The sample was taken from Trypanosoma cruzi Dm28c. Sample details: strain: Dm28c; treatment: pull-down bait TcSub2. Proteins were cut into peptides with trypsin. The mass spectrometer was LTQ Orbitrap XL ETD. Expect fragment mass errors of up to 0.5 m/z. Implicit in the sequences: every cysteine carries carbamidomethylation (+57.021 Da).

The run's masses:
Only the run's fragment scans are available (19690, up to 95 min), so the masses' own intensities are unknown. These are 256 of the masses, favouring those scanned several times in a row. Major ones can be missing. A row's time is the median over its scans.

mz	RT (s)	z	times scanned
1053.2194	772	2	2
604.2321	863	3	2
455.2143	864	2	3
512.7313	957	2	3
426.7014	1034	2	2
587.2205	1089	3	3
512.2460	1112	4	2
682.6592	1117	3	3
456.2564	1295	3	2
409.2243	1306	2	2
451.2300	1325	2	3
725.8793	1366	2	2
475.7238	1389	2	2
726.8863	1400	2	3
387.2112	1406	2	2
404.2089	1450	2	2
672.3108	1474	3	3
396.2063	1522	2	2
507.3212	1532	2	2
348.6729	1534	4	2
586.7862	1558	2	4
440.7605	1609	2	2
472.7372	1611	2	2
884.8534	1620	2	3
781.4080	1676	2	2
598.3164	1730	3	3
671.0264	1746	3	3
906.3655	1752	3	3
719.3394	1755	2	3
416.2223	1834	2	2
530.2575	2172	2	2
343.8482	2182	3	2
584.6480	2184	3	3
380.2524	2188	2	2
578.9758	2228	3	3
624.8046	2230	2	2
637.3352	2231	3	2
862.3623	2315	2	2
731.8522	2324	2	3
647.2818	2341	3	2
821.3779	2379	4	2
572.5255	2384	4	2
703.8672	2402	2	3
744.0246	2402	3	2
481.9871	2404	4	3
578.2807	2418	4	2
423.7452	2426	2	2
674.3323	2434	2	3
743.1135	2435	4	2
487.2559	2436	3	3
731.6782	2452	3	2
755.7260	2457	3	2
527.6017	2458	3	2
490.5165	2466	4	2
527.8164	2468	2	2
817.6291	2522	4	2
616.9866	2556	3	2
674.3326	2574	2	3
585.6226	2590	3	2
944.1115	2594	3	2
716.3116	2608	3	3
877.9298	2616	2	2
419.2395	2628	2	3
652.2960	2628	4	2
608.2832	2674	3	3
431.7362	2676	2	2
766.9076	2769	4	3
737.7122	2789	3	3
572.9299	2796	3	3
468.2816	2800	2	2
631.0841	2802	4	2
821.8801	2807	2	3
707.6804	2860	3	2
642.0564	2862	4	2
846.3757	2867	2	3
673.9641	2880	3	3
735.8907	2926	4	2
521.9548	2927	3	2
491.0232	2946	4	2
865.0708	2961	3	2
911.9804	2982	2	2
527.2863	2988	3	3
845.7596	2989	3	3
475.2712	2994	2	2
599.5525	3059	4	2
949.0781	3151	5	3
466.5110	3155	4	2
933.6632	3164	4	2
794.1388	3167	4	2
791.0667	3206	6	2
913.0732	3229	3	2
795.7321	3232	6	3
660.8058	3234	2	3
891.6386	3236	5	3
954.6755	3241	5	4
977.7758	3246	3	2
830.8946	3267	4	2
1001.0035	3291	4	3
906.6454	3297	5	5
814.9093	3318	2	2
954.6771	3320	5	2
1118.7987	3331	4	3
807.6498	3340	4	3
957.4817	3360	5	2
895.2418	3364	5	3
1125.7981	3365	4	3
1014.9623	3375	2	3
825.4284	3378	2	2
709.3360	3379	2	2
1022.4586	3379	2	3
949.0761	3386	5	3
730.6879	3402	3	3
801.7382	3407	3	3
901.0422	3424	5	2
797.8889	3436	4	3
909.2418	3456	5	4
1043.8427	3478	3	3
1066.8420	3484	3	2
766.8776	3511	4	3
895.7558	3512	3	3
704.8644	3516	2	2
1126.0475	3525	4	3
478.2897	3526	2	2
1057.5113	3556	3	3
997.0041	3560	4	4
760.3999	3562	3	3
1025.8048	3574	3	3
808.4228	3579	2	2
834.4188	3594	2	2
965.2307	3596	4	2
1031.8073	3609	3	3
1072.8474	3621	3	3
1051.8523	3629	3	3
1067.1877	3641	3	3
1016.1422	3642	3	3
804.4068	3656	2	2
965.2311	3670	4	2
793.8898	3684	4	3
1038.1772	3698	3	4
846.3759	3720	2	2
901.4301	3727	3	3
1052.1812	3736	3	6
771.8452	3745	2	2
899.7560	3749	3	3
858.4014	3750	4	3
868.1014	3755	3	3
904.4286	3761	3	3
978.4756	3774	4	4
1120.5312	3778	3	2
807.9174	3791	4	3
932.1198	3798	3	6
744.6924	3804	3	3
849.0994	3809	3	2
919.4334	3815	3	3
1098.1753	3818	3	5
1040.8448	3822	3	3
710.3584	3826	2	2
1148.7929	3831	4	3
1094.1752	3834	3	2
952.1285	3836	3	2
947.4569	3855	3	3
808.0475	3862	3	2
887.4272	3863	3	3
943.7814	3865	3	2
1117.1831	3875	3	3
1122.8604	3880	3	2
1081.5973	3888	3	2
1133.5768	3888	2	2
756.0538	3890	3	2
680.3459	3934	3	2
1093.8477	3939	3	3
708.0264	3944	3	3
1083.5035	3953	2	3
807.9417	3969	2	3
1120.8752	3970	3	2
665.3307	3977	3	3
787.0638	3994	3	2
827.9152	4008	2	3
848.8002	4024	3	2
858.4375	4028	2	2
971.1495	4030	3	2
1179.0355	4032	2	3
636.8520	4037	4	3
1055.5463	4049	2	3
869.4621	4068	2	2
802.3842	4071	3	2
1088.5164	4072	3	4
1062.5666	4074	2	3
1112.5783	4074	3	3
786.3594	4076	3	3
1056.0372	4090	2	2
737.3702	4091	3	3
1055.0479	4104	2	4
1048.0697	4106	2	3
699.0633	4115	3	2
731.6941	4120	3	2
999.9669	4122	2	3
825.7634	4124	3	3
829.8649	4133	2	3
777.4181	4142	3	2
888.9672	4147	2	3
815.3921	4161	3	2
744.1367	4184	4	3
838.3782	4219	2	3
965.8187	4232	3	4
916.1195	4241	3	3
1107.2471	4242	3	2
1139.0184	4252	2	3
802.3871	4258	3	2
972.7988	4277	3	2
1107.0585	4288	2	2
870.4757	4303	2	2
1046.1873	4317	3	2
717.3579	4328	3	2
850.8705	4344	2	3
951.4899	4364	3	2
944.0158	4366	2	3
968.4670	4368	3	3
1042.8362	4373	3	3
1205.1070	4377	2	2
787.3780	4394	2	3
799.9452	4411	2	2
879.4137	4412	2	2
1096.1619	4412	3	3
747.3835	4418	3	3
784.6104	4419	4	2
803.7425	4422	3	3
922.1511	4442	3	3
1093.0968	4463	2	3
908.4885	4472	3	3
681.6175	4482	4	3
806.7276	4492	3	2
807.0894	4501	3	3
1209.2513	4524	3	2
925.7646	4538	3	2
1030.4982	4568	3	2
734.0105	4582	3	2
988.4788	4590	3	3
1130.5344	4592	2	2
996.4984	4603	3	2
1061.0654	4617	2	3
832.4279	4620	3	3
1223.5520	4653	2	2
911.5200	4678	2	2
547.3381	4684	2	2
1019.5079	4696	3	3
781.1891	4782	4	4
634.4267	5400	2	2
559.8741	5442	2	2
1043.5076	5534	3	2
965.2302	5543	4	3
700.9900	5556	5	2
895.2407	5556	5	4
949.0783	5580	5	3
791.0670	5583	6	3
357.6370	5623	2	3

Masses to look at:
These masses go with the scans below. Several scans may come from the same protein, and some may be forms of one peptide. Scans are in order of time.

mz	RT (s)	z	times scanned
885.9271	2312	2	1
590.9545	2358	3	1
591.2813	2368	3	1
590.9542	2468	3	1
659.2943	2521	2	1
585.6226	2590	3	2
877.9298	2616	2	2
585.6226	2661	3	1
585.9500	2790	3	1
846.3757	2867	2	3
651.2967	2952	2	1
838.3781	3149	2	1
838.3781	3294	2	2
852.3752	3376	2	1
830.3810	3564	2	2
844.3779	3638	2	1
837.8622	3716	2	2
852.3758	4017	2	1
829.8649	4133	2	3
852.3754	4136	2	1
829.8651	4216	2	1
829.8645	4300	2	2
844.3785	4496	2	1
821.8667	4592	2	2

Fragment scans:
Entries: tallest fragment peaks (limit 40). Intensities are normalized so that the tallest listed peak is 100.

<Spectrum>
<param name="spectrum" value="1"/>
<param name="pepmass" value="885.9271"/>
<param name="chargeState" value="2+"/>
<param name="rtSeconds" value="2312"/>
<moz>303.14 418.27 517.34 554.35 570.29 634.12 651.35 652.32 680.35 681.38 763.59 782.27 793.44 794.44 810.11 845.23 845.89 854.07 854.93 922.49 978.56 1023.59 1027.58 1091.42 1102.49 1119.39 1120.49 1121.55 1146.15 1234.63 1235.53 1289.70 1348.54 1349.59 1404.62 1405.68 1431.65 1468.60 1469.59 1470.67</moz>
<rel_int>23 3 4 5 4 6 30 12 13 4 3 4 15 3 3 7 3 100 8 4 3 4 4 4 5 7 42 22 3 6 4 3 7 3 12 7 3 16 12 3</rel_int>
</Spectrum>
What each peak is: 303.14 (y2), 418.27 (y3), 517.34 (y4), 680.35 (y5), 793.44 (y6), 922.49 (y7), 1023.59 (y8), 1120.49 (y9), 1234.63 (y10), 1348.54 (y11), 651.35 (b5), 978.56 (b8), 1091.42 (b9), 1468.60 (b12), 1102.49 (y9-H2O), 634.12 (b5-NH3), 652.32 (b5 M+1), 681.38 (y5 M+1), 794.44 (y6 M+1), 1121.55 (y9 M+1), 1235.53 (y10 M+1), 1349.59 (y11 M+1), 1469.59 (b12 M+1)
Rank 1: KFM(ox)NNPTEIYVDQR, secure, 99%
From: RNA helicase (TCDM_04204, V5B1V6)

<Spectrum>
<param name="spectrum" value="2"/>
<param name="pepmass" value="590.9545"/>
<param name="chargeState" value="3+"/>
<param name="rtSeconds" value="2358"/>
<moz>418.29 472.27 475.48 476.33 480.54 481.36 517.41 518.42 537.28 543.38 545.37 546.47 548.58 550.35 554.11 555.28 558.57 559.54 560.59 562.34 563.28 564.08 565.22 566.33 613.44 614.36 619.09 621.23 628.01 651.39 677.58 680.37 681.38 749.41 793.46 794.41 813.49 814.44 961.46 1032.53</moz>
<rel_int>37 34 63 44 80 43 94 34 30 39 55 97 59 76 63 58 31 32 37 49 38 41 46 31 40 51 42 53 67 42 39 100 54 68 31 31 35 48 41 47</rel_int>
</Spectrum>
Same neutral mass as scan 1, at another charge. The peaks in common include that scan's b5, y3, y4, y5 and y6.
What each peak is: 418.29 (y3), 517.41 (y4), 680.37 (y5), 793.46 (y6), 537.28 (b4), 651.39 (b5), 546.47 (b9²⁺), 628.01 (b10²⁺), 677.58 (b11²⁺), 518.42 (y4 M+1), 681.38 (y5 M+1)
Rank 1: KFM(ox)NNPTEIYVDQR, probable, 90%
From: RNA helicase (TCDM_04204, V5B1V6)

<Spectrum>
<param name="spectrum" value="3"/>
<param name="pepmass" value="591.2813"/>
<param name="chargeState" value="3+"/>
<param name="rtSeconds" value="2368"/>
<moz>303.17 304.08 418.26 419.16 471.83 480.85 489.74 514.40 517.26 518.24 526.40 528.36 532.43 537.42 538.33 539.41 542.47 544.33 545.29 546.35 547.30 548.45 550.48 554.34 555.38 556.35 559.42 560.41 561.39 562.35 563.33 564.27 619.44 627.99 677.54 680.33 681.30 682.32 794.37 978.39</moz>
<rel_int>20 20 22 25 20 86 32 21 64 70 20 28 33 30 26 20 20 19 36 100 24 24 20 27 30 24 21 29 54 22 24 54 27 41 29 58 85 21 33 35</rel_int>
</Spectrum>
Compared with scan 2, this peptide measures about 0.98 Da heavier. Recurring here: that scan's b9²⁺, b10²⁺ and b11²⁺.
What each peak is: 419.16 (y3), 518.24 (y4), 681.30 (y5), 794.37 (y6), 561.39 (y9²⁺), 978.39 (b8), 489.74 (b8²⁺), 546.35 (b9²⁺), 627.99 (b10²⁺), 677.54 (b11²⁺), 480.85 (b8-H2O²⁺), 537.42 (b9-H2O²⁺ or b4), 682.32 (y5 M+1)
Rank 1: KFM(ox)NNPTEIYVDQ(deam)R, probable, 95%
From: RNA helicase (TCDM_04204, V5B1V6)

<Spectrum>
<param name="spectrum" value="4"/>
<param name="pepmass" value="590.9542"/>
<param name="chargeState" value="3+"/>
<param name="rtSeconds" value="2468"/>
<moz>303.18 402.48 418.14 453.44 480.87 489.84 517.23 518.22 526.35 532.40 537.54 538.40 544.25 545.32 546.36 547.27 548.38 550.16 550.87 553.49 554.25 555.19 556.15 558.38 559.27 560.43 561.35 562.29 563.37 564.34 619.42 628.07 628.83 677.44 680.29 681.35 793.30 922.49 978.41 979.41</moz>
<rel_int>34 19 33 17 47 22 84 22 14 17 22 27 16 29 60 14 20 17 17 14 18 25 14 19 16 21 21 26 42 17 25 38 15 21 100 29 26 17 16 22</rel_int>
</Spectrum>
Same precursor as scan 2, but 2 min later. Shared peaks include scan 2's b9²⁺, b10²⁺, b11²⁺, y3, y4, y5 and y6.
What each peak is: 303.18 (y2), 418.14 (y3), 517.23 (y4), 680.29 (y5), 793.30 (y6), 922.49 (y7), 978.41 (b8), 489.84 (b8²⁺), 546.36 (b9²⁺), 628.07 (b10²⁺), 677.44 (b11²⁺), 480.87 (b8-H2O²⁺), 518.22 (y4 M+1), 681.35 (y5 M+1)
Rank 1: KFM(ox)NNPTEIYVDQR, secure, 99%
From: RNA helicase (TCDM_04204, V5B1V6)

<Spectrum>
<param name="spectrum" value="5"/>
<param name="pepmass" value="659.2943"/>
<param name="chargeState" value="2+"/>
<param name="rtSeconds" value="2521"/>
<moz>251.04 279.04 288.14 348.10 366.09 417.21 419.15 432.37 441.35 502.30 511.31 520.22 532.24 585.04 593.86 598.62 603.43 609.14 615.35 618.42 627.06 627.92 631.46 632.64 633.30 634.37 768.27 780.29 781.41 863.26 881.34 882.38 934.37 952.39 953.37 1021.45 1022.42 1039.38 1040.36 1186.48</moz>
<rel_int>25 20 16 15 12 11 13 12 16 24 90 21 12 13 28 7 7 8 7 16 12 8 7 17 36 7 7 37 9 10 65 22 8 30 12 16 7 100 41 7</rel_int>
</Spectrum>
What each peak is: 288.14 (y2), 417.21 (y3), 532.24 (y4), 633.30 (y5), 780.29 (y6), 881.34 (y7), 441.35 (y7²⁺), 952.39 (y8), 1039.38 (y9), 1186.48 (y10), 593.86 (y10²⁺), 279.04 (b2), 366.09 (b3), 615.35 (y5-H2O), 863.26 (y7-H2O), 432.37 (y7-H2O²⁺), 934.37 (y8-H2O), 1021.45 (y9-H2O), 511.31 (y9-H2O²⁺), 348.10 (b3-H2O), 419.15 (b4-H2O), 768.27 (b7-H2O), 251.04 (a2), 520.22 (y9²⁺ or b5-H2O), 634.37 (y5 M+1), 781.41 (y6 M+1), 882.38 (y7 M+1), 953.37 (y8 M+1), 1040.36 (y9 M+1)
Rank 1: MFSATM(ox)TDELR, secure, 99%
From: RNA helicase (TCDM_04204, V5B1V6)

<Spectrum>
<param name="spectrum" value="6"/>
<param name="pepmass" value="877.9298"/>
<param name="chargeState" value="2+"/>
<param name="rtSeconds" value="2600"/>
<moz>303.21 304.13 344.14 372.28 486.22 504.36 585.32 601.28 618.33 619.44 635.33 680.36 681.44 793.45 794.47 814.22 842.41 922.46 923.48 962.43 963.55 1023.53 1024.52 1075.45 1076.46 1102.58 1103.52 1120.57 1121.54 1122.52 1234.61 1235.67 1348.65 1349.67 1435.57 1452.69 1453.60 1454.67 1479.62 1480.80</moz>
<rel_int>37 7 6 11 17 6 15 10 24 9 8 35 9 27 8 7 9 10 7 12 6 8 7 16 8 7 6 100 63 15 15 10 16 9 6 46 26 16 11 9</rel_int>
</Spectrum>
Against scan 1, the neutral mass is about 15.99 Da lighter. The peaks in common include that scan's y2, y5, y6, y7, y8, y9, y10 and y11. Shifted by that mass: scan 1's b5 to 635.33, b8 to 962.43, b9 to 1075.45, b12 to 1452.69.
What each peak is: 303.21 (y2), 680.36 (y5), 793.45 (y6), 922.46 (y7), 1023.53 (y8), 1120.57 (y9), 1234.61 (y10), 1348.65 (y11), 1479.62 (y12), 814.22 (y13²⁺), 635.33 (b5), 962.43 (b8), 1075.45 (b9), 1452.69 (b12), 1102.58 (y9-H2O), 504.36 (b4-NH3), 1435.57 (b12-NH3), 681.44 (y5 M+1), 794.47 (y6 M+1), 923.48 (y7 M+1), 963.55 (b8 M+1), 1076.46 (b9 M+1), 1121.54 (y9 M+1), 1235.67 (y10 M+1), 1349.67 (y11 M+1), 1453.60 (b12 M+1), 1480.80 (y12 M+1)
Rank 1: KFMNNPTEIYVDQR, secure, 99%
From: RNA helicase (TCDM_04204, V5B1V6)

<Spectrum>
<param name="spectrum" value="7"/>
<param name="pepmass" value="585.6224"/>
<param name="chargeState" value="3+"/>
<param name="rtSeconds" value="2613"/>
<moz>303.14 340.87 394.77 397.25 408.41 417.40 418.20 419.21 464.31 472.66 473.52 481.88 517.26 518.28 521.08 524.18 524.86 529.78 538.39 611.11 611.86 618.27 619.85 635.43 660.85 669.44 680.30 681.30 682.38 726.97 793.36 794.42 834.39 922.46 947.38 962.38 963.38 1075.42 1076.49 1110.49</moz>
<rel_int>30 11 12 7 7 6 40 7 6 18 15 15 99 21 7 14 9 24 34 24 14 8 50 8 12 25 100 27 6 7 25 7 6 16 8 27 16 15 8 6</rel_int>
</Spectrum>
Same neutral mass as scan 6, at another charge and at about the same time. Shared peaks include that scan's b8, b9, y2, y5, y6 and y7.
What each peak is: 303.14 (y2), 418.20 (y3), 517.26 (y4), 680.30 (y5), 340.87 (y5²⁺), 793.36 (y6), 397.25 (y6²⁺), 922.46 (y7), 521.08 (b4), 417.40 (b7²⁺), 962.38 (b8), 481.88 (b8²⁺), 1075.42 (b9), 538.39 (b9²⁺), 619.85 (b10²⁺), 669.44 (b11²⁺), 726.97 (b12²⁺), 408.41 (b7-H2O²⁺), 472.66 (b8-H2O²⁺), 419.21 (y3 M+1), 518.28 (y4 M+1), 681.30 (y5 M+1), 794.42 (y6 M+1), 963.38 (b8 M+1), 1076.49 (b9 M+1)
Rank 1: KFMNNPTEIYVDQR, secure, 99%
From: RNA helicase (TCDM_04204, V5B1V6)

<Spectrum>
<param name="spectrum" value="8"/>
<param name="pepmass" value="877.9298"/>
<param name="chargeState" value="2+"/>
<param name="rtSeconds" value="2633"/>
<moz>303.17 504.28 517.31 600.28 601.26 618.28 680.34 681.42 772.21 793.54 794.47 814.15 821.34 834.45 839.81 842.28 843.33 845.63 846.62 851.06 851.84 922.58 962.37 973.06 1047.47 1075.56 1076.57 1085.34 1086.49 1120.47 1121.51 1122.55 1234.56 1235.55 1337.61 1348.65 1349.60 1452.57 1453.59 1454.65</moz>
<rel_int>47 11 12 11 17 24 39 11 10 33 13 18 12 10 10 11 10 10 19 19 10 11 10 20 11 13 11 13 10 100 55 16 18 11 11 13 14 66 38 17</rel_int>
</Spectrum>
The same precursor as scan 6. The peaks in common include that scan's y2, y5, y6, y7, y9, y10, y11 and y13²⁺.
What each peak is: 303.17 (y2), 517.31 (y4), 680.34 (y5), 793.54 (y6), 922.58 (y7), 1120.47 (y9), 1234.56 (y10), 1348.65 (y11), 814.15 (y13²⁺), 962.37 (b8), 1075.56 (b9), 1337.61 (b11), 1452.57 (b12), 504.28 (b4-NH3), 618.28 (b5-NH3), 681.42 (y5 M+1), 794.47 (y6 M+1), 1076.57 (b9 M+1), 1121.51 (y9 M+1), 1235.55 (y10 M+1), 1453.59 (b12 M+1)
Rank 1: KFMNNPTEIYVDQR, secure, 99%
From: RNA helicase (TCDM_04204, V5B1V6)

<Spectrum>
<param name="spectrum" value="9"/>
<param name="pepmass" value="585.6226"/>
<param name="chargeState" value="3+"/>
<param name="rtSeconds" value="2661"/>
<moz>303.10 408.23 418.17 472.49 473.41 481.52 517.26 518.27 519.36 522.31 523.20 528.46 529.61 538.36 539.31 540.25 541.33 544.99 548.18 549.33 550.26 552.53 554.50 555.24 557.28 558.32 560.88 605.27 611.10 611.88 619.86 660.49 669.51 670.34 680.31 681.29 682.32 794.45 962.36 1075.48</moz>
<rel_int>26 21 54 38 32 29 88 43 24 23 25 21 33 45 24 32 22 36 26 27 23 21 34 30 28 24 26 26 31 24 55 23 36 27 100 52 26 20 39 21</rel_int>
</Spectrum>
Same precursor as scan 7. Recurring here: scan 7's b9, b9²⁺, b10²⁺, b11²⁺, y2, y3, y4 and y5.
What each peak is: 303.10 (y2), 418.17 (y3), 517.26 (y4), 680.31 (y5), 560.88 (y9²⁺), 962.36 (b8), 481.52 (b8²⁺), 1075.48 (b9), 538.36 (b9²⁺), 619.86 (b10²⁺), 669.51 (b11²⁺), 408.23 (b7-H2O²⁺), 660.49 (b11-H2O²⁺), 681.29 (y5 M+1)
Rank 1: KFMNNPTEIYVDQR, probable, 90%
From: RNA helicase (TCDM_04204, V5B1V6)

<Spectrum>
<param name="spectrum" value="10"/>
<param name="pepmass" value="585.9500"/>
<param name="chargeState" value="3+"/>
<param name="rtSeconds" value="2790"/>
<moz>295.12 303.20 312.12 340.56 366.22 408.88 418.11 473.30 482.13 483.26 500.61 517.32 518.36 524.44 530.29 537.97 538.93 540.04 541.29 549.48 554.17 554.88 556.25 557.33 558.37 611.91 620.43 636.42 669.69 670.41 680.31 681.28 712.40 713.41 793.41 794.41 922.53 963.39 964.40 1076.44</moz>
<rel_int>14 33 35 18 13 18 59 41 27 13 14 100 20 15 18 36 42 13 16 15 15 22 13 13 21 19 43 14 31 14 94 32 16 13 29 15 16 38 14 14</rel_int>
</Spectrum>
Relative to scan 9, this peptide measures about 0.98 Da heavier. Shared peaks include that scan's b11²⁺, y2, y3, y4 and y5.
What each peak is: 303.20 (y2), 418.11 (y3), 517.32 (y4), 680.31 (y5), 793.41 (y6), 922.53 (y7), 636.42 (b5), 963.39 (b8), 482.13 (b8²⁺), 1076.44 (b9), 538.93 (b9²⁺), 620.43 (b10²⁺), 669.69 (b11²⁺), 408.88 (b7-H2O²⁺), 473.30 (b8-H2O²⁺), 518.36 (y4 M+1), 681.28 (y5 M+1), 794.41 (y6 M+1), 964.40 (b8 M+1)
Rank 1: KFMNN(deam)PTEIYVDQR, uncertain, 55% or KFMN(deam)NPTEIYVDQR, uncertain, 40%
From: RNA helicase (TCDM_04204, V5B1V6)

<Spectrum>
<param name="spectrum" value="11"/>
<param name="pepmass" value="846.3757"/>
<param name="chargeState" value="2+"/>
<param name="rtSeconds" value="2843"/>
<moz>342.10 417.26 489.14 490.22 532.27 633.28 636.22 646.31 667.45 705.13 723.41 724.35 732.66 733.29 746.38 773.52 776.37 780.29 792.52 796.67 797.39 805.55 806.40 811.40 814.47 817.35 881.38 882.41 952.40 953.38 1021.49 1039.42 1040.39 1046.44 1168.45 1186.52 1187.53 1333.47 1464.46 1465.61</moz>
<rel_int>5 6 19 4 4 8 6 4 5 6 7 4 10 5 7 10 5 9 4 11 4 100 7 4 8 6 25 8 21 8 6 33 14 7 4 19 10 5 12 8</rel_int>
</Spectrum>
Relative to scan 5, the neutral mass is about 374.16 Da heavier. Recurring here: that scan's y3, y4, y5, y6, y7, y8, y9 and y10.
What each peak is: 417.26 (y3), 532.27 (y4), 633.28 (y5), 780.29 (y6), 881.38 (y7), 952.40 (y8), 1039.42 (y9), 1186.52 (y10), 1333.47 (y11), 667.45 (y11²⁺), 1464.46 (y12), 732.66 (y12²⁺), 811.40 (b7), 1021.49 (y9-H2O), 1168.45 (y10-H2O), 773.52 (y13-H2O²⁺), 342.10 (b3-NH3), 489.14 (b4-NH3), 636.22 (b5-NH3), 490.22 (b4-NH3 M+1), 882.41 (y7 M+1), 953.38 (y8 M+1), 1040.39 (y9 M+1), 1187.53 (y10 M+1), 1465.61 (y12 M+1)
Rank 1: QVMM(ox)FSATM(ox)TDELR, probable, 95%
From: RNA helicase (TCDM_04204, V5B1V6)

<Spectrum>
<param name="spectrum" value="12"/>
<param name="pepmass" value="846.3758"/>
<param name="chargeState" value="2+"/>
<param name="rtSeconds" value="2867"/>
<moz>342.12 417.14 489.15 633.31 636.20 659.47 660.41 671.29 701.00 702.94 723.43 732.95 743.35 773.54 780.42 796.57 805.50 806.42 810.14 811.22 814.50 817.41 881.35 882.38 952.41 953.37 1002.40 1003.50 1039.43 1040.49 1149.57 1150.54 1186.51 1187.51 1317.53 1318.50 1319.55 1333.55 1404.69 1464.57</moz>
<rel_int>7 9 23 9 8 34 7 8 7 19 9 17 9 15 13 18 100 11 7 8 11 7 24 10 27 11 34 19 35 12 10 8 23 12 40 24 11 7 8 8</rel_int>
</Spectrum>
The same precursor as scan 11 and at about the same time. The peaks in common include that scan's y6, y7, y8, y9, y10, y11, y12 and y12²⁺.
What each peak is: 417.14 (y3), 633.31 (y5), 780.42 (y6), 881.35 (y7), 952.41 (y8), 1039.43 (y9), 1186.51 (y10), 1333.55 (y11), 1464.57 (y12), 732.95 (y12²⁺), 811.22 (b7), 1404.69 (b12), 773.54 (y13-H2O²⁺), 342.12 (b3-NH3), 489.15 (b4-NH3), 636.20 (b5-NH3), 882.38 (y7 M+1), 953.37 (y8 M+1), 1040.49 (y9 M+1), 1187.51 (y10 M+1)
Rank 1: QVMM(ox)FSATM(ox)TDELR, probable, 85% or QVM(ox)MFSATM(ox)TDELR, outside chance, 15%
From: RNA helicase (TCDM_04204, V5B1V6)

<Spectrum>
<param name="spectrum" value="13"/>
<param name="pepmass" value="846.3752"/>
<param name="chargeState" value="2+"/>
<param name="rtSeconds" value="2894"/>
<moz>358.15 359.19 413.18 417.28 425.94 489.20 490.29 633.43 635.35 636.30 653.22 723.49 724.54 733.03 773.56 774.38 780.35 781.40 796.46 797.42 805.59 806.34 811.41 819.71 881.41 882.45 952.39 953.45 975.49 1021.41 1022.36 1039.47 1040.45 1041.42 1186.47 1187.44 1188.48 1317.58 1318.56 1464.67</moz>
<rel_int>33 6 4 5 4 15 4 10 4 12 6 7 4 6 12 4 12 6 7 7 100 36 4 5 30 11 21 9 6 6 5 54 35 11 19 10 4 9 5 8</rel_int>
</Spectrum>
Same precursor as scan 11. A modification may sit on another residue here, which would move the fragments between the two sites. The peaks in common include scan 11's y5, y6, y7, y8, y9, y10, y12 and y12²⁺.
What each peak is: 417.28 (y3), 633.43 (y5), 780.35 (y6), 881.41 (y7), 952.39 (y8), 1039.47 (y9), 1186.47 (y10), 1317.58 (y11), 1464.67 (y12), 733.03 (y12²⁺), 653.22 (b5), 811.41 (b7), 1021.41 (y9-H2O), 773.56 (y13-H2O²⁺), 358.15 (b3-NH3), 489.20 (b4-NH3), 635.35 (b5-H2O), 636.30 (b5-NH3), 359.19 (b3-NH3 M+1), 490.29 (b4-NH3 M+1), 781.40 (y6 M+1), 882.45 (y7 M+1), 953.45 (y8 M+1), 1040.45 (y9 M+1), 1187.44 (y10 M+1), 1318.56 (y11 M+1)
Rank 1: QVM(ox)MFSATM(ox)TDELR, probable, 95%
From: RNA helicase (TCDM_04204, V5B1V6)

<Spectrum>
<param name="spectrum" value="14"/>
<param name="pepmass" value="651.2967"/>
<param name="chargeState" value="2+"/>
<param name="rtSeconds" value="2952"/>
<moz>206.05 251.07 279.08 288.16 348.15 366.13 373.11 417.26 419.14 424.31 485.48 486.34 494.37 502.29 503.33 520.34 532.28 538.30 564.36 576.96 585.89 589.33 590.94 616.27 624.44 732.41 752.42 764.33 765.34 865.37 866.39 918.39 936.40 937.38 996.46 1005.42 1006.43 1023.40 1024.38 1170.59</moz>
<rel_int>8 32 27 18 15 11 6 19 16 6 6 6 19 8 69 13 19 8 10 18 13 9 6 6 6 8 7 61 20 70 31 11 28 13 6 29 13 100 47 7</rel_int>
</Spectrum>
Compared with scan 5, the neutral mass is about 16.00 Da lighter. Recurring here: that scan's b2, b3, y2, y3 and y4. Moved by the same mass: that scan's y6 to 764.33, y7 to 865.37, y8 to 936.40, y9 to 1023.40, y10 to 1170.59.
What each peak is: 288.16 (y2), 417.26 (y3), 532.28 (y4), 764.33 (y6), 865.37 (y7), 936.40 (y8), 1023.40 (y9), 1170.59 (y10), 585.89 (y10²⁺), 279.08 (b2), 366.13 (b3), 538.30 (b5), 616.27 (y5-NH3), 424.31 (y7-H2O²⁺), 918.39 (y8-H2O), 1005.42 (y9-H2O), 503.33 (y9-H2O²⁺), 576.96 (y10-H2O²⁺), 348.15 (b3-H2O), 419.14 (b4-H2O), 752.42 (b7-H2O), 996.46 (b9-H2O), 251.07 (a2), 765.34 (y6 M+1), 866.39 (y7 M+1), 937.38 (y8 M+1), 1024.38 (y9 M+1)
Rank 1: MFSATMTDELR, secure, 99%
From: RNA helicase (TCDM_04204, V5B1V6)

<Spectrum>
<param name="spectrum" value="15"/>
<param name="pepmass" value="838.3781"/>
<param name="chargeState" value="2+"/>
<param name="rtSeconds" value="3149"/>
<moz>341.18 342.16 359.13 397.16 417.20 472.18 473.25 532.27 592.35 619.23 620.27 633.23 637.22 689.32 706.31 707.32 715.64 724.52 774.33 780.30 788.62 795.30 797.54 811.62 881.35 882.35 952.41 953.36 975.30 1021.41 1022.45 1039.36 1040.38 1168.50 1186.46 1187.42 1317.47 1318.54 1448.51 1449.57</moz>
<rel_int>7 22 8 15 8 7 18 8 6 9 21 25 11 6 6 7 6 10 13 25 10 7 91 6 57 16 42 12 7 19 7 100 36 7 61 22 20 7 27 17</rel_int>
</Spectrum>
Compared with scan 13, this peptide measures about 15.99 Da lighter. Shared peaks include scan 13's y3, y5, y6, y7, y8, y9, y10 and y11. Moved by the same mass: scan 13's b5 to 637.22, b7 to 795.30, y12 to 1448.51.
What each peak is: 417.20 (y3), 532.27 (y4), 633.23 (y5), 780.30 (y6), 881.35 (y7), 952.41 (y8), 1039.36 (y9), 1186.46 (y10), 1317.47 (y11), 1448.51 (y12), 774.33 (y13²⁺), 359.13 (b3), 637.22 (b5), 795.30 (b7), 1021.41 (y9-H2O), 1168.50 (y10-H2O), 341.18 (b3-H2O), 342.16 (b3-NH3), 472.18 (b4-H2O), 473.25 (b4-NH3), 619.23 (b5-H2O), 620.27 (b5-NH3), 706.31 (b6-H2O), 707.32 (b6-NH3), 882.35 (y7 M+1), 953.36 (y8 M+1), 1040.38 (y9 M+1), 1187.42 (y10 M+1), 1318.54 (y11 M+1), 1449.57 (y12 M+1)
Rank 1: QVMMFSATM(ox)TDELR, secure, 99%
From: RNA helicase (TCDM_04204, V5B1V6)

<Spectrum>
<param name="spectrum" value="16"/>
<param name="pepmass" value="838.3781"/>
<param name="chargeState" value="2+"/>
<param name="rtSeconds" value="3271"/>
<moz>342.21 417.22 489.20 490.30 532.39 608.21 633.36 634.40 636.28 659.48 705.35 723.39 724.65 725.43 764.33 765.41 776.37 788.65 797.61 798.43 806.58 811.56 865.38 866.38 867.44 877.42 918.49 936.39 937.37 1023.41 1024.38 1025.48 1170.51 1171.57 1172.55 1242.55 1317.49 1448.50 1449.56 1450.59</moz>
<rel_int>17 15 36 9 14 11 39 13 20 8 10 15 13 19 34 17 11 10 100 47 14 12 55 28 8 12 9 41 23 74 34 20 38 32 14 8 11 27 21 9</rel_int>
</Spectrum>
Same precursor as scan 15, but 2 min later. A modification may sit on another residue here, which would move the fragments between the two sites. Recurring here: that scan's y3, y4, y5, y11 and y12.
What each peak is: 417.22 (y3), 532.39 (y4), 633.36 (y5), 764.33 (y6), 865.38 (y7), 936.39 (y8), 1023.41 (y9), 1170.51 (y10), 1317.49 (y11), 659.48 (y11²⁺), 1448.50 (y12), 918.49 (y8-H2O), 342.21 (b3-NH3), 489.20 (b4-NH3), 636.28 (b5-NH3), 723.39 (b6-NH3), 1242.55 (b11-NH3), 490.30 (b4-NH3 M+1), 634.40 (y5 M+1), 765.41 (y6 M+1), 866.38 (y7 M+1), 937.37 (y8 M+1), 1024.38 (y9 M+1), 1171.57 (y10 M+1), 1449.56 (y12 M+1)
Rank 1: QVMM(ox)FSATMTDELR, probable, 95%
From: RNA helicase (TCDM_04204, V5B1V6)

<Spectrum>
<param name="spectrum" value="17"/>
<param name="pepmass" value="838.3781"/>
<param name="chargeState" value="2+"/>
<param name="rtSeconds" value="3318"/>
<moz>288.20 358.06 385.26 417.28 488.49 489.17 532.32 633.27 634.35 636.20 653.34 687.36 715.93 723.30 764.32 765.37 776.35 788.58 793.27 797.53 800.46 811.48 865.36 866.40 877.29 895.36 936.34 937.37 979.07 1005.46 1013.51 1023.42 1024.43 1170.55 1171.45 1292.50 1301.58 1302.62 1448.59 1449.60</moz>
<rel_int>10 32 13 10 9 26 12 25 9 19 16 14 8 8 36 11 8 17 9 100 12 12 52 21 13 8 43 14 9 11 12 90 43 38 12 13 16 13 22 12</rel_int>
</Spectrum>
Same precursor as scan 15, but 3 min later. A modification may sit on another residue here, which would move the fragments between the two sites. Recurring here: scan 15's y3, y4, y5 and y12.
What each peak is: 288.20 (y2), 417.28 (y3), 532.32 (y4), 633.27 (y5), 764.32 (y6), 865.36 (y7), 936.34 (y8), 1023.42 (y9), 1170.55 (y10), 1301.58 (y11), 1448.59 (y12), 653.34 (b5), 1005.46 (y9-H2O), 715.93 (y12-H2O²⁺), 358.06 (b3-NH3), 489.17 (b4-NH3), 636.20 (b5-NH3), 723.30 (b6-NH3), 793.27 (b7-H2O), 895.36 (b8-NH3), 634.35 (y5 M+1), 765.37 (y6 M+1), 866.40 (y7 M+1), 937.37 (y8 M+1), 1024.43 (y9 M+1), 1171.45 (y10 M+1), 1302.62 (y11 M+1), 1449.60 (y12 M+1)
Rank 1: QVM(ox)MFSATMTDELR, secure, 98%
From: RNA helicase (TCDM_04204, V5B1V6)

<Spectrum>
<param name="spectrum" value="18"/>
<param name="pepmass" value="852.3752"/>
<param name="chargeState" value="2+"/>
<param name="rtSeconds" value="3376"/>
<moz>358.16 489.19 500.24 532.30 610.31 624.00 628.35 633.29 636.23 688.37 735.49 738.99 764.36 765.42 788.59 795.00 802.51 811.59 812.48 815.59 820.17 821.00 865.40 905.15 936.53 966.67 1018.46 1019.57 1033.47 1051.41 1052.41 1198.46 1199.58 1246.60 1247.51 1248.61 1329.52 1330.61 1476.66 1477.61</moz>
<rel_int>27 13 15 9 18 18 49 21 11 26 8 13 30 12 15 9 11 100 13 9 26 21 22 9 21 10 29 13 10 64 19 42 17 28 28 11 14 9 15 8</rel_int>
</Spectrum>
Against scan 12, this peptide measures about 12.00 Da heavier. The peaks in common include scan 12's y5. Moved by the same mass, divided by the ion's charge: that scan's y9 to 1051.41, y10 to 1198.46, y12 to 1476.66, y12²⁺ to 738.99.
What each peak is: 532.30 (y4), 633.29 (y5), 764.36 (y6), 865.40 (y7), 936.53 (y8), 1051.41 (y9), 1198.46 (y10), 1329.52 (y11), 1476.66 (y12), 738.99 (y12²⁺), 788.59 (y13²⁺), 1033.47 (y9-H2O), 358.16 (b3-NH3), 489.19 (b4-NH3), 636.23 (b5-NH3), 765.42 (y6 M+1), 1052.41 (y9 M+1), 1199.58 (y10 M+1), 1330.61 (y11 M+1), 1477.61 (y12 M+1)
Rank 1: QVM(ox)MFS(fo)ATMTDELR, probable, 85%
From: RNA helicase (TCDM_04204, V5B1V6)

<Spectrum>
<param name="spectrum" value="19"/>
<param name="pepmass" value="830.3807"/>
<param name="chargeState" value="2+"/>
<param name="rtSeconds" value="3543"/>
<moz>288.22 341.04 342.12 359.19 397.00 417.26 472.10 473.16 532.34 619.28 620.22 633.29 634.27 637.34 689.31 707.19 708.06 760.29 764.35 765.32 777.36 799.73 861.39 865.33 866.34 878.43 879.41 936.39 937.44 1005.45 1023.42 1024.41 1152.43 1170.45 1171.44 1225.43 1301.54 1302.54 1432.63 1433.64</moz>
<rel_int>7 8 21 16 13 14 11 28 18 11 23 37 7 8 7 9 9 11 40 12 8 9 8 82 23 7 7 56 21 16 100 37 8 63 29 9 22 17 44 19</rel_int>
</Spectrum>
Relative to scan 15, this peptide measures about 15.99 Da lighter. Shared peaks include that scan's b3, b5, y3, y4 and y5. Moved by the same mass: scan 15's y6 to 764.35, y7 to 865.33, y8 to 936.39, y9 to 1023.42, y10 to 1170.45.
What each peak is: 288.22 (y2), 417.26 (y3), 532.34 (y4), 633.29 (y5), 764.35 (y6), 865.33 (y7), 936.39 (y8), 1023.42 (y9), 1170.45 (y10), 1301.54 (y11), 1432.63 (y12), 359.19 (b3), 637.34 (b5), 1005.45 (y9-H2O), 1152.43 (y10-H2O), 341.04 (b3-H2O), 342.12 (b3-NH3), 472.10 (b4-H2O), 473.16 (b4-NH3), 619.28 (b5-H2O), 620.22 (b5-NH3), 707.19 (b6-NH3), 777.36 (b7-H2O), 878.43 (b8-H2O), 1225.43 (b11-H2O), 634.27 (y5 M+1), 765.32 (y6 M+1), 866.34 (y7 M+1), 937.44 (y8 M+1), 1024.41 (y9 M+1), 1171.44 (y10 M+1), 1302.54 (y11 M+1), 1433.64 (y12 M+1)
Rank 1: QVMMFSATMTDELR, secure, 99%
From: RNA helicase (TCDM_04204, V5B1V6)

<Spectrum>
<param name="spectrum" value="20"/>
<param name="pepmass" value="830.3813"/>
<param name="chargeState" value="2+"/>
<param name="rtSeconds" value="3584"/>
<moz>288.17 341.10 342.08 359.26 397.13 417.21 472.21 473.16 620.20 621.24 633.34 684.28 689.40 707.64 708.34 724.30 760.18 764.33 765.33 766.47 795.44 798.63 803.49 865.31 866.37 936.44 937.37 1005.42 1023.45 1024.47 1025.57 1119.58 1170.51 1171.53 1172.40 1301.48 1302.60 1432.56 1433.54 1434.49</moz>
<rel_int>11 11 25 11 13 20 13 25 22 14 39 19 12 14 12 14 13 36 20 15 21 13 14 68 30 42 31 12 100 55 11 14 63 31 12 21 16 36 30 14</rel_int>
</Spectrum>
Same precursor as scan 19. Recurring here: scan 19's y5, y6, y7, y8, y9, y10, y11 and y12.
What each peak is: 288.17 (y2), 417.21 (y3), 633.34 (y5), 764.33 (y6), 865.31 (y7), 936.44 (y8), 1023.45 (y9), 1170.51 (y10), 1301.48 (y11), 1432.56 (y12), 359.26 (b3), 724.30 (b6), 795.44 (b7), 1005.42 (y9-H2O), 341.10 (b3-H2O), 342.08 (b3-NH3), 472.21 (b4-H2O), 473.16 (b4-NH3), 620.20 (b5-NH3), 765.33 (y6 M+1), 866.37 (y7 M+1), 937.37 (y8 M+1), 1024.47 (y9 M+1), 1171.53 (y10 M+1), 1302.60 (y11 M+1), 1433.54 (y12 M+1)
Rank 1: QVMMFSATMTDELR, secure, 99%
From: RNA helicase (TCDM_04204, V5B1V6)

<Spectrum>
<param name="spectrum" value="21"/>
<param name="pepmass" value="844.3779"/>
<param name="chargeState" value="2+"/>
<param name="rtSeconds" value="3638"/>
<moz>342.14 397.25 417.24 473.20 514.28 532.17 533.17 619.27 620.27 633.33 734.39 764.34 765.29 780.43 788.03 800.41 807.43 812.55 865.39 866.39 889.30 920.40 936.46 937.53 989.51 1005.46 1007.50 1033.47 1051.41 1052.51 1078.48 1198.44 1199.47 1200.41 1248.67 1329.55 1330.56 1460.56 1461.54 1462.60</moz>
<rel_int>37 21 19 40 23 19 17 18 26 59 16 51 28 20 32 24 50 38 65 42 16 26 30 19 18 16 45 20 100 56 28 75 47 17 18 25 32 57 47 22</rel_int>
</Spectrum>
Compared with scan 18, the neutral mass is about 15.99 Da lighter. Recurring here: scan 18's y4, y5, y6, y7, y8, y9, y10 and y11. Moved by the same mass, divided by the ion's charge: that scan's y12 to 1460.56, y13²⁺ to 780.43.
What each peak is: 417.24 (y3), 532.17 (y4), 633.33 (y5), 764.34 (y6), 865.39 (y7), 936.46 (y8), 1051.41 (y9), 1198.44 (y10), 1329.55 (y11), 1460.56 (y12), 780.43 (y13²⁺), 514.28 (y4-H2O), 1033.47 (y9-H2O), 342.14 (b3-NH3), 473.20 (b4-NH3), 619.27 (b5-H2O), 620.27 (b5-NH3), 734.39 (b6-H2O), 765.29 (y6 M+1), 866.39 (y7 M+1), 937.53 (y8 M+1), 1052.51 (y9 M+1), 1199.47 (y10 M+1), 1461.54 (y12 M+1)
Rank 1: QVMMFS(fo)ATMTDELR, probable, 90%
From: RNA helicase (TCDM_04204, V5B1V6)

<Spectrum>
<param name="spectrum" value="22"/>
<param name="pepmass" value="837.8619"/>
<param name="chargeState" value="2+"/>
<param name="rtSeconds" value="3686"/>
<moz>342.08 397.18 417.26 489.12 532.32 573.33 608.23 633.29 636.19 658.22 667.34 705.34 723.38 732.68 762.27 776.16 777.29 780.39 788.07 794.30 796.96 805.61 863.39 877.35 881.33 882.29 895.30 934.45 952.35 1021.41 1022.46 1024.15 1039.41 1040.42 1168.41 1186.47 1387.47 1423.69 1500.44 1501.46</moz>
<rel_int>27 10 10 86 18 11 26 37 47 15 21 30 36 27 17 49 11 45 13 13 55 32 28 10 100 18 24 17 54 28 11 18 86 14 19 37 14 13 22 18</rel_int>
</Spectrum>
Compared with scan 15, the neutral mass is about 1.03 Da lighter. Recurring here: that scan's y3, y4, y5, y6, y7, y8, y9 and y10.
What each peak is: 417.26 (y3), 532.32 (y4), 633.29 (y5), 780.39 (y6), 881.33 (y7), 952.35 (y8), 1039.41 (y9), 1186.47 (y10), 667.34 (y11²⁺), 732.68 (y12²⁺), 342.08 (b3), 489.12 (b4), 636.19 (b5), 723.38 (b6), 794.30 (b7), 895.30 (b8), 1387.47 (b12), 1500.44 (b13), 762.27 (y6-H2O), 863.39 (y7-H2O), 934.45 (y8-H2O), 1021.41 (y9-H2O), 1168.41 (y10-H2O), 658.22 (y11-H2O²⁺), 705.34 (b6-H2O), 776.16 (b7-H2O), 877.35 (b8-H2O), 608.23 (a5), 777.29 (b7-H2O M+1), 882.29 (y7 M+1), 1022.46 (y9-H2O M+1), 1040.42 (y9 M+1), 1501.46 (b13 M+1)
Rank 1: (pyro)-QVMM(ox)FSATM(ox)TDELR, probable, 95% or (pyro)-QVM(ox)MFSATM(ox)TDELR, outside chance, 5%
From: RNA helicase (TCDM_04204, V5B1V6)

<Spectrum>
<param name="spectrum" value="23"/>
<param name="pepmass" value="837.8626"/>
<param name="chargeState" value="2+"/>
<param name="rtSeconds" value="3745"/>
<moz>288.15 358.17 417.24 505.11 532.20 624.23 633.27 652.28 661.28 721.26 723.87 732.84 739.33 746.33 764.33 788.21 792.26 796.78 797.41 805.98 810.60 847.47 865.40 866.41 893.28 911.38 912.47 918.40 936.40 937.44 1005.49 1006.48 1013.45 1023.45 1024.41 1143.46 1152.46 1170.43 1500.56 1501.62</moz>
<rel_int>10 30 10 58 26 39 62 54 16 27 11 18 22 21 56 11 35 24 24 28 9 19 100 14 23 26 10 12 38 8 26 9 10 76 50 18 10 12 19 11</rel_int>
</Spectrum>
Same precursor as scan 22. A modification may sit on another residue here, which would move the fragments between the two sites. Recurring here: scan 22's b13, y3, y4, y5 and y12²⁺.
What each peak is: 288.15 (y2), 417.24 (y3), 532.20 (y4), 633.27 (y5), 764.33 (y6), 865.40 (y7), 936.40 (y8), 1023.45 (y9), 1170.43 (y10), 732.84 (y12²⁺), 358.17 (b3), 505.11 (b4), 652.28 (b5), 739.33 (b6), 911.38 (b8), 1143.46 (b10), 1500.56 (b13), 746.33 (y6-H2O), 847.47 (y7-H2O), 918.40 (y8-H2O), 1005.49 (y9-H2O), 1152.46 (y10-H2O), 723.87 (y12-H2O²⁺), 721.26 (b6-H2O), 792.26 (b7-H2O), 893.28 (b8-H2O), 624.23 (a5), 866.41 (y7 M+1), 912.47 (b8 M+1), 937.44 (y8 M+1), 1006.48 (y9-H2O M+1), 1024.41 (y9 M+1), 1501.62 (b13 M+1)
Rank 1: (pyro)-QVM(ox)M(ox)FSATMTDELR, secure, 99%
From: RNA helicase (TCDM_04204, V5B1V6)

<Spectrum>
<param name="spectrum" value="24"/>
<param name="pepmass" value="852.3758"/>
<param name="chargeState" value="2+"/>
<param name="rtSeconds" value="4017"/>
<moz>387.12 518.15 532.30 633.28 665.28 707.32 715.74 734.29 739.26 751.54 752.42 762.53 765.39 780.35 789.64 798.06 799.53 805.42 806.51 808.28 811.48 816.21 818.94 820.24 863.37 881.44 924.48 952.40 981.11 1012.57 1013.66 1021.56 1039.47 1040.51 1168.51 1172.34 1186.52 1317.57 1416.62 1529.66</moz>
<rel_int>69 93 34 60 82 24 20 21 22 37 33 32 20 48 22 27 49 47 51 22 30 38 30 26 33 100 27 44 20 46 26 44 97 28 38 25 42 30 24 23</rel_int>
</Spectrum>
Compared with scan 12, this peptide measures about 12.00 Da heavier. Shared peaks include that scan's y5, y6, y7, y8, y9 and y10. Moved by the same mass: scan 12's b12 to 1416.62.
What each peak is: 532.30 (y4), 633.28 (y5), 780.35 (y6), 881.44 (y7), 952.40 (y8), 1039.47 (y9), 1186.52 (y10), 1317.57 (y11), 387.12 (b3), 518.15 (b4), 665.28 (b5), 924.48 (b8), 1172.34 (b10), 1416.62 (b12), 1529.66 (b13), 715.74 (y12-H2O²⁺), 765.39 (y13-H2O²⁺), 734.29 (b6-H2O), 1040.51 (y9 M+1)
Rank 1: (fo)-QVMMFSATM(ox)TDELR, probable, 90%
From: RNA helicase (TCDM_04204, V5B1V6)

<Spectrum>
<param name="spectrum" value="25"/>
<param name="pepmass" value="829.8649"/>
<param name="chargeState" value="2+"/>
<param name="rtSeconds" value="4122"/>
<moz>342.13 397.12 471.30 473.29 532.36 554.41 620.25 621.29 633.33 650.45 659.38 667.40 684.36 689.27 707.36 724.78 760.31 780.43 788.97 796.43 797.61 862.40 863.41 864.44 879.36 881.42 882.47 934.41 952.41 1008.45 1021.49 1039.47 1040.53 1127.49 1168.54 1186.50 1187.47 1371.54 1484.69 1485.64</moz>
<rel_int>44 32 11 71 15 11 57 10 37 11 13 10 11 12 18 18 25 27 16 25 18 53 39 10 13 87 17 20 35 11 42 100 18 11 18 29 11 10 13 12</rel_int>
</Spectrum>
Compared with scan 22, this peptide measures about 15.99 Da lighter. The peaks in common include scan 22's b3, y4, y5, y6, y7, y8, y9 and y10. Shifted by that mass: that scan's b4 to 473.29, b5 to 620.25, b6 to 707.36, b8 to 879.36, b12 to 1371.54.
What each peak is: 532.36 (y4), 633.33 (y5), 780.43 (y6), 881.42 (y7), 952.41 (y8), 1039.47 (y9), 1186.50 (y10), 659.38 (y11²⁺), 724.78 (y12²⁺), 342.13 (b3), 473.29 (b4), 620.25 (b5), 707.36 (b6), 879.36 (b8), 1127.49 (b10), 1371.54 (b12), 1484.69 (b13), 934.41 (y8-H2O), 1168.54 (y10-H2O), 650.45 (y11-H2O²⁺), 689.27 (b6-H2O), 760.31 (b7-H2O), 862.40 (b8-NH3), 1008.45 (b9-H2O), 621.29 (b5 M+1), 882.47 (y7 M+1), 1040.53 (y9 M+1), 1187.47 (y10 M+1), 1485.64 (b13 M+1)
Rank 1: (pyro)-QVMMFSATM(ox)TDELR, secure, 99%
From: RNA helicase (TCDM_04204, V5B1V6)

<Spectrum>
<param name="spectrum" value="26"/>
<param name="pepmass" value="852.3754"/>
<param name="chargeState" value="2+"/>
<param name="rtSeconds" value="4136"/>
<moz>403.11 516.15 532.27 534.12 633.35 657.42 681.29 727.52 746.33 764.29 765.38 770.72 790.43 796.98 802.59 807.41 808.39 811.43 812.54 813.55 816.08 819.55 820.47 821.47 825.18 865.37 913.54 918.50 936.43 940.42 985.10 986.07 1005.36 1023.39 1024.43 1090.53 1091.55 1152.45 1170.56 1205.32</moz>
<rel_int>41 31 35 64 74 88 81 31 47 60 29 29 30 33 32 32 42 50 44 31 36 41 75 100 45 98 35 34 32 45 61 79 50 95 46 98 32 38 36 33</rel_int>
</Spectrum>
Same precursor as scan 18, but 13 min later. A modification may sit on another residue here, which would move the fragments between the two sites. The peaks in common include scan 18's y4, y5, y6, y7 and y8.
What each peak is: 532.27 (y4), 633.35 (y5), 764.29 (y6), 865.37 (y7), 936.43 (y8), 1023.39 (y9), 1170.56 (y10), 403.11 (b3), 534.12 (b4), 681.29 (b5), 940.42 (b8), 516.15 (b4-H2O), 765.38 (y6 M+1), 1024.43 (y9 M+1)
Rank 1: (fo)-QVM(ox)MFSATMTDELR, favoured, 75% or (fo)-QVMM(ox)FSATMTDELR, outside chance, 15%
From: RNA helicase (TCDM_04204, V5B1V6)

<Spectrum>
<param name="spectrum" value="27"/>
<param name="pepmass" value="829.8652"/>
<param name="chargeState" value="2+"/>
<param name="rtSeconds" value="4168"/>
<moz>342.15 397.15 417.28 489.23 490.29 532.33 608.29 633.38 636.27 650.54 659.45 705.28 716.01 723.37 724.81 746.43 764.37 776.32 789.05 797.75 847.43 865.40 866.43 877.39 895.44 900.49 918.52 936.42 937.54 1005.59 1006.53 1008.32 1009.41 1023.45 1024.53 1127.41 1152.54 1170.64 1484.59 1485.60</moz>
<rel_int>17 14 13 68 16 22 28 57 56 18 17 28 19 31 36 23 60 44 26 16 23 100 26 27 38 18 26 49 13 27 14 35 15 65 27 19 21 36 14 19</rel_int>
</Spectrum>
The same precursor as scan 25. A modification may sit on another residue here, which would move the fragments between the two sites. The peaks in common include scan 25's b3, b10, b13, y4, y5, y11²⁺ and y12²⁺.
What each peak is: 417.28 (y3), 532.33 (y4), 633.38 (y5), 764.37 (y6), 865.40 (y7), 936.42 (y8), 1023.45 (y9), 1170.64 (y10), 659.45 (y11²⁺), 724.81 (y12²⁺), 342.15 (b3), 489.23 (b4), 636.27 (b5), 723.37 (b6), 895.44 (b8), 1127.41 (b10), 1484.59 (b13), 746.43 (y6-H2O), 847.43 (y7-H2O), 918.52 (y8-H2O), 1005.59 (y9-H2O), 1152.54 (y10-H2O), 650.54 (y11-H2O²⁺), 716.01 (y12-H2O²⁺), 705.28 (b6-H2O), 776.32 (b7-H2O), 877.39 (b8-H2O), 608.29 (a5), 490.29 (b4 M+1), 866.43 (y7 M+1), 937.54 (y8 M+1), 1024.53 (y9 M+1)
Rank 1: (pyro)-QVMM(ox)FSATMTDELR, probable, 90% or (pyro)-QVM(ox)MFSATMTDELR, outside chance, 5%
From: RNA helicase (TCDM_04204, V5B1V6)

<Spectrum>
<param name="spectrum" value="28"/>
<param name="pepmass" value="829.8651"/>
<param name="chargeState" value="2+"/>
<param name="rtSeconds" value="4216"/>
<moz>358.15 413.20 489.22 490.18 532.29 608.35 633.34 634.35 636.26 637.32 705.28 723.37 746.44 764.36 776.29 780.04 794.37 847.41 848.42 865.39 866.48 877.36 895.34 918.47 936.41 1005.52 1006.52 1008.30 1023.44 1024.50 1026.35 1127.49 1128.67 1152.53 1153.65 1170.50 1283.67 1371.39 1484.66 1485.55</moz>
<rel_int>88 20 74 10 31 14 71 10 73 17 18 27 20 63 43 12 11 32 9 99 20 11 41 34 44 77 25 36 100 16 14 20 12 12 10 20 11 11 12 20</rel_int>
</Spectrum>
The same precursor as scan 27. A modification may sit on another residue here, which would move the fragments between the two sites. The peaks in common include that scan's b13, y4, y5, y6, y7, y8, y9 and y10.
What each peak is: 532.29 (y4), 633.34 (y5), 764.36 (y6), 865.39 (y7), 936.41 (y8), 1023.44 (y9), 1170.50 (y10), 358.15 (b3), 489.22 (b4), 636.26 (b5), 723.37 (b6), 794.37 (b7), 895.34 (b8), 1026.35 (b9), 1127.49 (b10), 1371.39 (b12), 1484.66 (b13), 746.44 (y6-H2O), 1152.53 (y10-H2O), 1283.67 (y11-H2O), 705.28 (b6-H2O), 776.29 (b7-H2O), 877.36 (b8-H2O), 608.35 (a5), 490.18 (b4 M+1), 634.35 (y5 M+1), 637.32 (b5 M+1), 866.48 (y7 M+1), 1024.50 (y9 M+1), 1128.67 (b10 M+1), 1153.65 (y10-H2O M+1)
Rank 1: (pyro)-QVM(ox)MFSATMTDELR, probable, 90% or (pyro)-QVMM(ox)FSATMTDELR, outside chance, 10%
From: RNA helicase (TCDM_04204, V5B1V6)

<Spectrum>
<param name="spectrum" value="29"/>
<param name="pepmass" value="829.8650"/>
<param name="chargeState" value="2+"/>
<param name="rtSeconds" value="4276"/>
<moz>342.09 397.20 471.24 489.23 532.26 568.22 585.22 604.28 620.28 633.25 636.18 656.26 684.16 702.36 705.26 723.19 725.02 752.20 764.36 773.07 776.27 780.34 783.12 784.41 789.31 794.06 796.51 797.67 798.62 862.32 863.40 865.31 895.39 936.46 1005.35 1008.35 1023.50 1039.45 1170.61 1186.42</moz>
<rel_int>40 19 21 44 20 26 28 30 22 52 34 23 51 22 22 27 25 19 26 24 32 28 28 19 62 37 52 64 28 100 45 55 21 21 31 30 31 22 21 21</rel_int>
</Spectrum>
Same precursor as scan 25, but 3 min later. A modification may sit on another residue here, which would move the fragments between the two sites. The peaks in common include that scan's b3, y4, y5 and y12²⁺.
What each peak is: 532.26 (y4), 633.25 (y5), 764.36 (y6), 865.31 (y7), 936.46 (y8), 1023.50 (y9), 1170.61 (y10), 725.02 (y12²⁺), 342.09 (b3), 489.23 (b4), 636.18 (b5), 723.19 (b6), 895.39 (b8), 471.24 (b4-H2O), 705.26 (b6-H2O), 776.27 (b7-H2O), 1008.35 (b9-H2O)
Rank 1: (pyro)-QVMM(ox)FSATMTDELR, favoured, 70% or (pyro)-QVM(ox)MFSATMTDELR, outside chance, 25%
From: RNA helicase (TCDM_04204, V5B1V6)

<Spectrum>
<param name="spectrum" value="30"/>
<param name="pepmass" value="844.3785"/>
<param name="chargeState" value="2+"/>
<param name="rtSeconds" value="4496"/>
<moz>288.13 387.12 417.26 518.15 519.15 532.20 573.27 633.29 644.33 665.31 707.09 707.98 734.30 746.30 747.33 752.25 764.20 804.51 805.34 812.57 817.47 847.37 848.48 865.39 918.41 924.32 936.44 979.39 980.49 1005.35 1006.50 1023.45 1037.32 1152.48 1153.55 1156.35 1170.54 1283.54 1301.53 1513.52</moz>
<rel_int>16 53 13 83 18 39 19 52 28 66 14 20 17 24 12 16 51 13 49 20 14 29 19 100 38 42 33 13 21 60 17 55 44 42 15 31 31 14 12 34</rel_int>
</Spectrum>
The same precursor as scan 21, but 14 min later. A modification may sit on another residue here, which would move the fragments between the two sites. Shared peaks include that scan's y3, y4, y5, y6, y7 and y8.
What each peak is: 288.13 (y2), 417.26 (y3), 532.20 (y4), 633.29 (y5), 764.20 (y6), 865.39 (y7), 936.44 (y8), 1023.45 (y9), 1170.54 (y10), 1301.53 (y11), 387.12 (b3), 518.15 (b4), 665.31 (b5), 752.25 (b6), 924.32 (b8), 1156.35 (b10), 1513.52 (b13), 746.30 (y6-H2O), 847.37 (y7-H2O), 1283.54 (y11-H2O), 707.98 (y12-H2O²⁺), 734.30 (b6-H2O), 805.34 (b7-H2O), 1037.32 (b9-H2O), 519.15 (b4 M+1), 848.48 (y7-H2O M+1)
Rank 1: (fo)-QVMMFSATMTDELR, probable, 90%
From: RNA helicase (TCDM_04204, V5B1V6)

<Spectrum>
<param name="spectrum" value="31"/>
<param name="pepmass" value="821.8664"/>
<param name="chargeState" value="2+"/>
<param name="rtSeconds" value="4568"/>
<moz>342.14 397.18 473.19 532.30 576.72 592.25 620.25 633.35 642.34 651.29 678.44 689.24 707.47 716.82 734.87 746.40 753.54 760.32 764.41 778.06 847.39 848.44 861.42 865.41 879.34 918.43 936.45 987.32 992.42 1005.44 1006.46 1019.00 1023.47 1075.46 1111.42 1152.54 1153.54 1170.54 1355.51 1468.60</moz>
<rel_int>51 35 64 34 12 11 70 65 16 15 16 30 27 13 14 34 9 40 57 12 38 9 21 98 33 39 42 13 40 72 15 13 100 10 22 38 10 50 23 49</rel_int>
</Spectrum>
Compared with scan 25, the neutral mass is about 16.00 Da lighter. Shared peaks include scan 25's b3, b4, b5, b6, b8, y4 and y5. Moved by the same mass: that scan's b10 to 1111.42, b12 to 1355.51, b13 to 1468.60, y6 to 764.41, y7 to 865.41.
What each peak is: 532.30 (y4), 633.35 (y5), 764.41 (y6), 865.41 (y7), 936.45 (y8), 1023.47 (y9), 1170.54 (y10), 651.29 (y11²⁺), 716.82 (y12²⁺), 342.14 (b3), 473.19 (b4), 620.25 (b5), 707.47 (b6), 879.34 (b8), 1111.42 (b10), 1355.51 (b12), 1468.60 (b13), 576.72 (y10-H2O²⁺), 642.34 (y11-H2O²⁺), 689.24 (b6-H2O), 760.32 (b7-H2O), 861.42 (b8-H2O), 992.42 (b9-H2O), 592.25 (a5)
Rank 1: (pyro)-QVMMFSATMTDELR, secure, 99%
From: RNA helicase (TCDM_04204, V5B1V6)

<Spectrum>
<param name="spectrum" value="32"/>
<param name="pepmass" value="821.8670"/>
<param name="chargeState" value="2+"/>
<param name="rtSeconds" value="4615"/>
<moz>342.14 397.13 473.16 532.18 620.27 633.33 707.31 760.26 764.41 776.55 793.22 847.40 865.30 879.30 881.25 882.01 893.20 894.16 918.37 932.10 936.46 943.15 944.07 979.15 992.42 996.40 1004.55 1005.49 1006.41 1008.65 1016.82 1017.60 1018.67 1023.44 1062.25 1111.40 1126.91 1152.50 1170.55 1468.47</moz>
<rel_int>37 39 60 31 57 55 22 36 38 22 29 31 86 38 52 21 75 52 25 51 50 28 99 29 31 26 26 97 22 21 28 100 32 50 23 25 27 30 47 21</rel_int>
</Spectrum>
The same precursor as scan 31. Recurring here: that scan's b13, y4, y5, y6, y7, y8, y9 and y10.
What each peak is: 532.18 (y4), 633.33 (y5), 764.41 (y6), 865.30 (y7), 936.46 (y8), 1023.44 (y9), 1170.55 (y10), 342.14 (b3), 473.16 (b4), 620.27 (b5), 707.31 (b6), 879.30 (b8), 1111.40 (b10), 1468.47 (b13), 918.37 (y8-H2O), 1152.50 (y10-H2O), 992.42 (b9-H2O)
Rank 1: (pyro)-QVMMFSATMTDELR, secure, 99%
From: RNA helicase (TCDM_04204, V5B1V6)

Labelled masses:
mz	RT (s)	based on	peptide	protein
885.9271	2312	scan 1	KFM(ox)NNPTEIYVDQR	RNA helicase (V5B1V6)
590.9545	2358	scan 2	KFM(ox)NNPTEIYVDQR	RNA helicase (V5B1V6)
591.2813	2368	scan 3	KFM(ox)NNPTEIYVDQ(deam)R	RNA helicase (V5B1V6)
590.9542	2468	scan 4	KFM(ox)NNPTEIYVDQR	RNA helicase (V5B1V6)
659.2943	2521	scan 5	MFSATM(ox)TDELR	RNA helicase (V5B1V6)
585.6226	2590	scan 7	KFMNNPTEIYVDQR	RNA helicase (V5B1V6)
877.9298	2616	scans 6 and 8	KFMNNPTEIYVDQR	RNA helicase (V5B1V6)
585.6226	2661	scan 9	KFMNNPTEIYVDQR	RNA helicase (V5B1V6)
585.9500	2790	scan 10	KFMNN(deam)PTEIYVDQR (site uncertain)	RNA helicase (V5B1V6)
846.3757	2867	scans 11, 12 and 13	QVMM(ox)FSATM(ox)TDELR	RNA helicase (V5B1V6)
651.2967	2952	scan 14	MFSATMTDELR	RNA helicase (V5B1V6)
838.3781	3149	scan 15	QVMMFSATM(ox)TDELR	RNA helicase (V5B1V6)
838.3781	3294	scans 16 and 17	QVM(ox)MFSATMTDELR	RNA helicase (V5B1V6)
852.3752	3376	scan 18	QVM(ox)MFS(fo)ATMTDELR	RNA helicase (V5B1V6)
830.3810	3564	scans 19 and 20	QVMMFSATMTDELR	RNA helicase (V5B1V6)
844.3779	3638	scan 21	QVMMFS(fo)ATMTDELR	RNA helicase (V5B1V6)
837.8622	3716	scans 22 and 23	(pyro)-QVM(ox)M(ox)FSATMTDELR	RNA helicase (V5B1V6)
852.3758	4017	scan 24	(fo)-QVMMFSATM(ox)TDELR	RNA helicase (V5B1V6)
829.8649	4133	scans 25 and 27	(pyro)-QVMMFSATM(ox)TDELR	RNA helicase (V5B1V6)
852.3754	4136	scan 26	(fo)-QVM(ox)MFSATMTDELR (site uncertain)	RNA helicase (V5B1V6)
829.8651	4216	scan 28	(pyro)-QVM(ox)MFSATMTDELR (site uncertain)	RNA helicase (V5B1V6)
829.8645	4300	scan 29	(pyro)-QVMM(ox)FSATMTDELR (site uncertain)	RNA helicase (V5B1V6)
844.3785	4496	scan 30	(fo)-QVMMFSATMTDELR	RNA helicase (V5B1V6)
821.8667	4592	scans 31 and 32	(pyro)-QVMMFSATMTDELR	RNA helicase (V5B1V6)

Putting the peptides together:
- Scans 1, 2, 3, 4, 5, 6, 7, 8, 9, 10, 11, 12, 13, 14, 15, 16, 17, 18, 19, 20, 21, 22, 23, 24, 25, 26, 27, 28, 29, 30, 31 and 32: 3 peptides of RNA helicase (TCDM_04204, V5B1V6). These scans cover residues 219-232 and 237-250 of its 436 residues.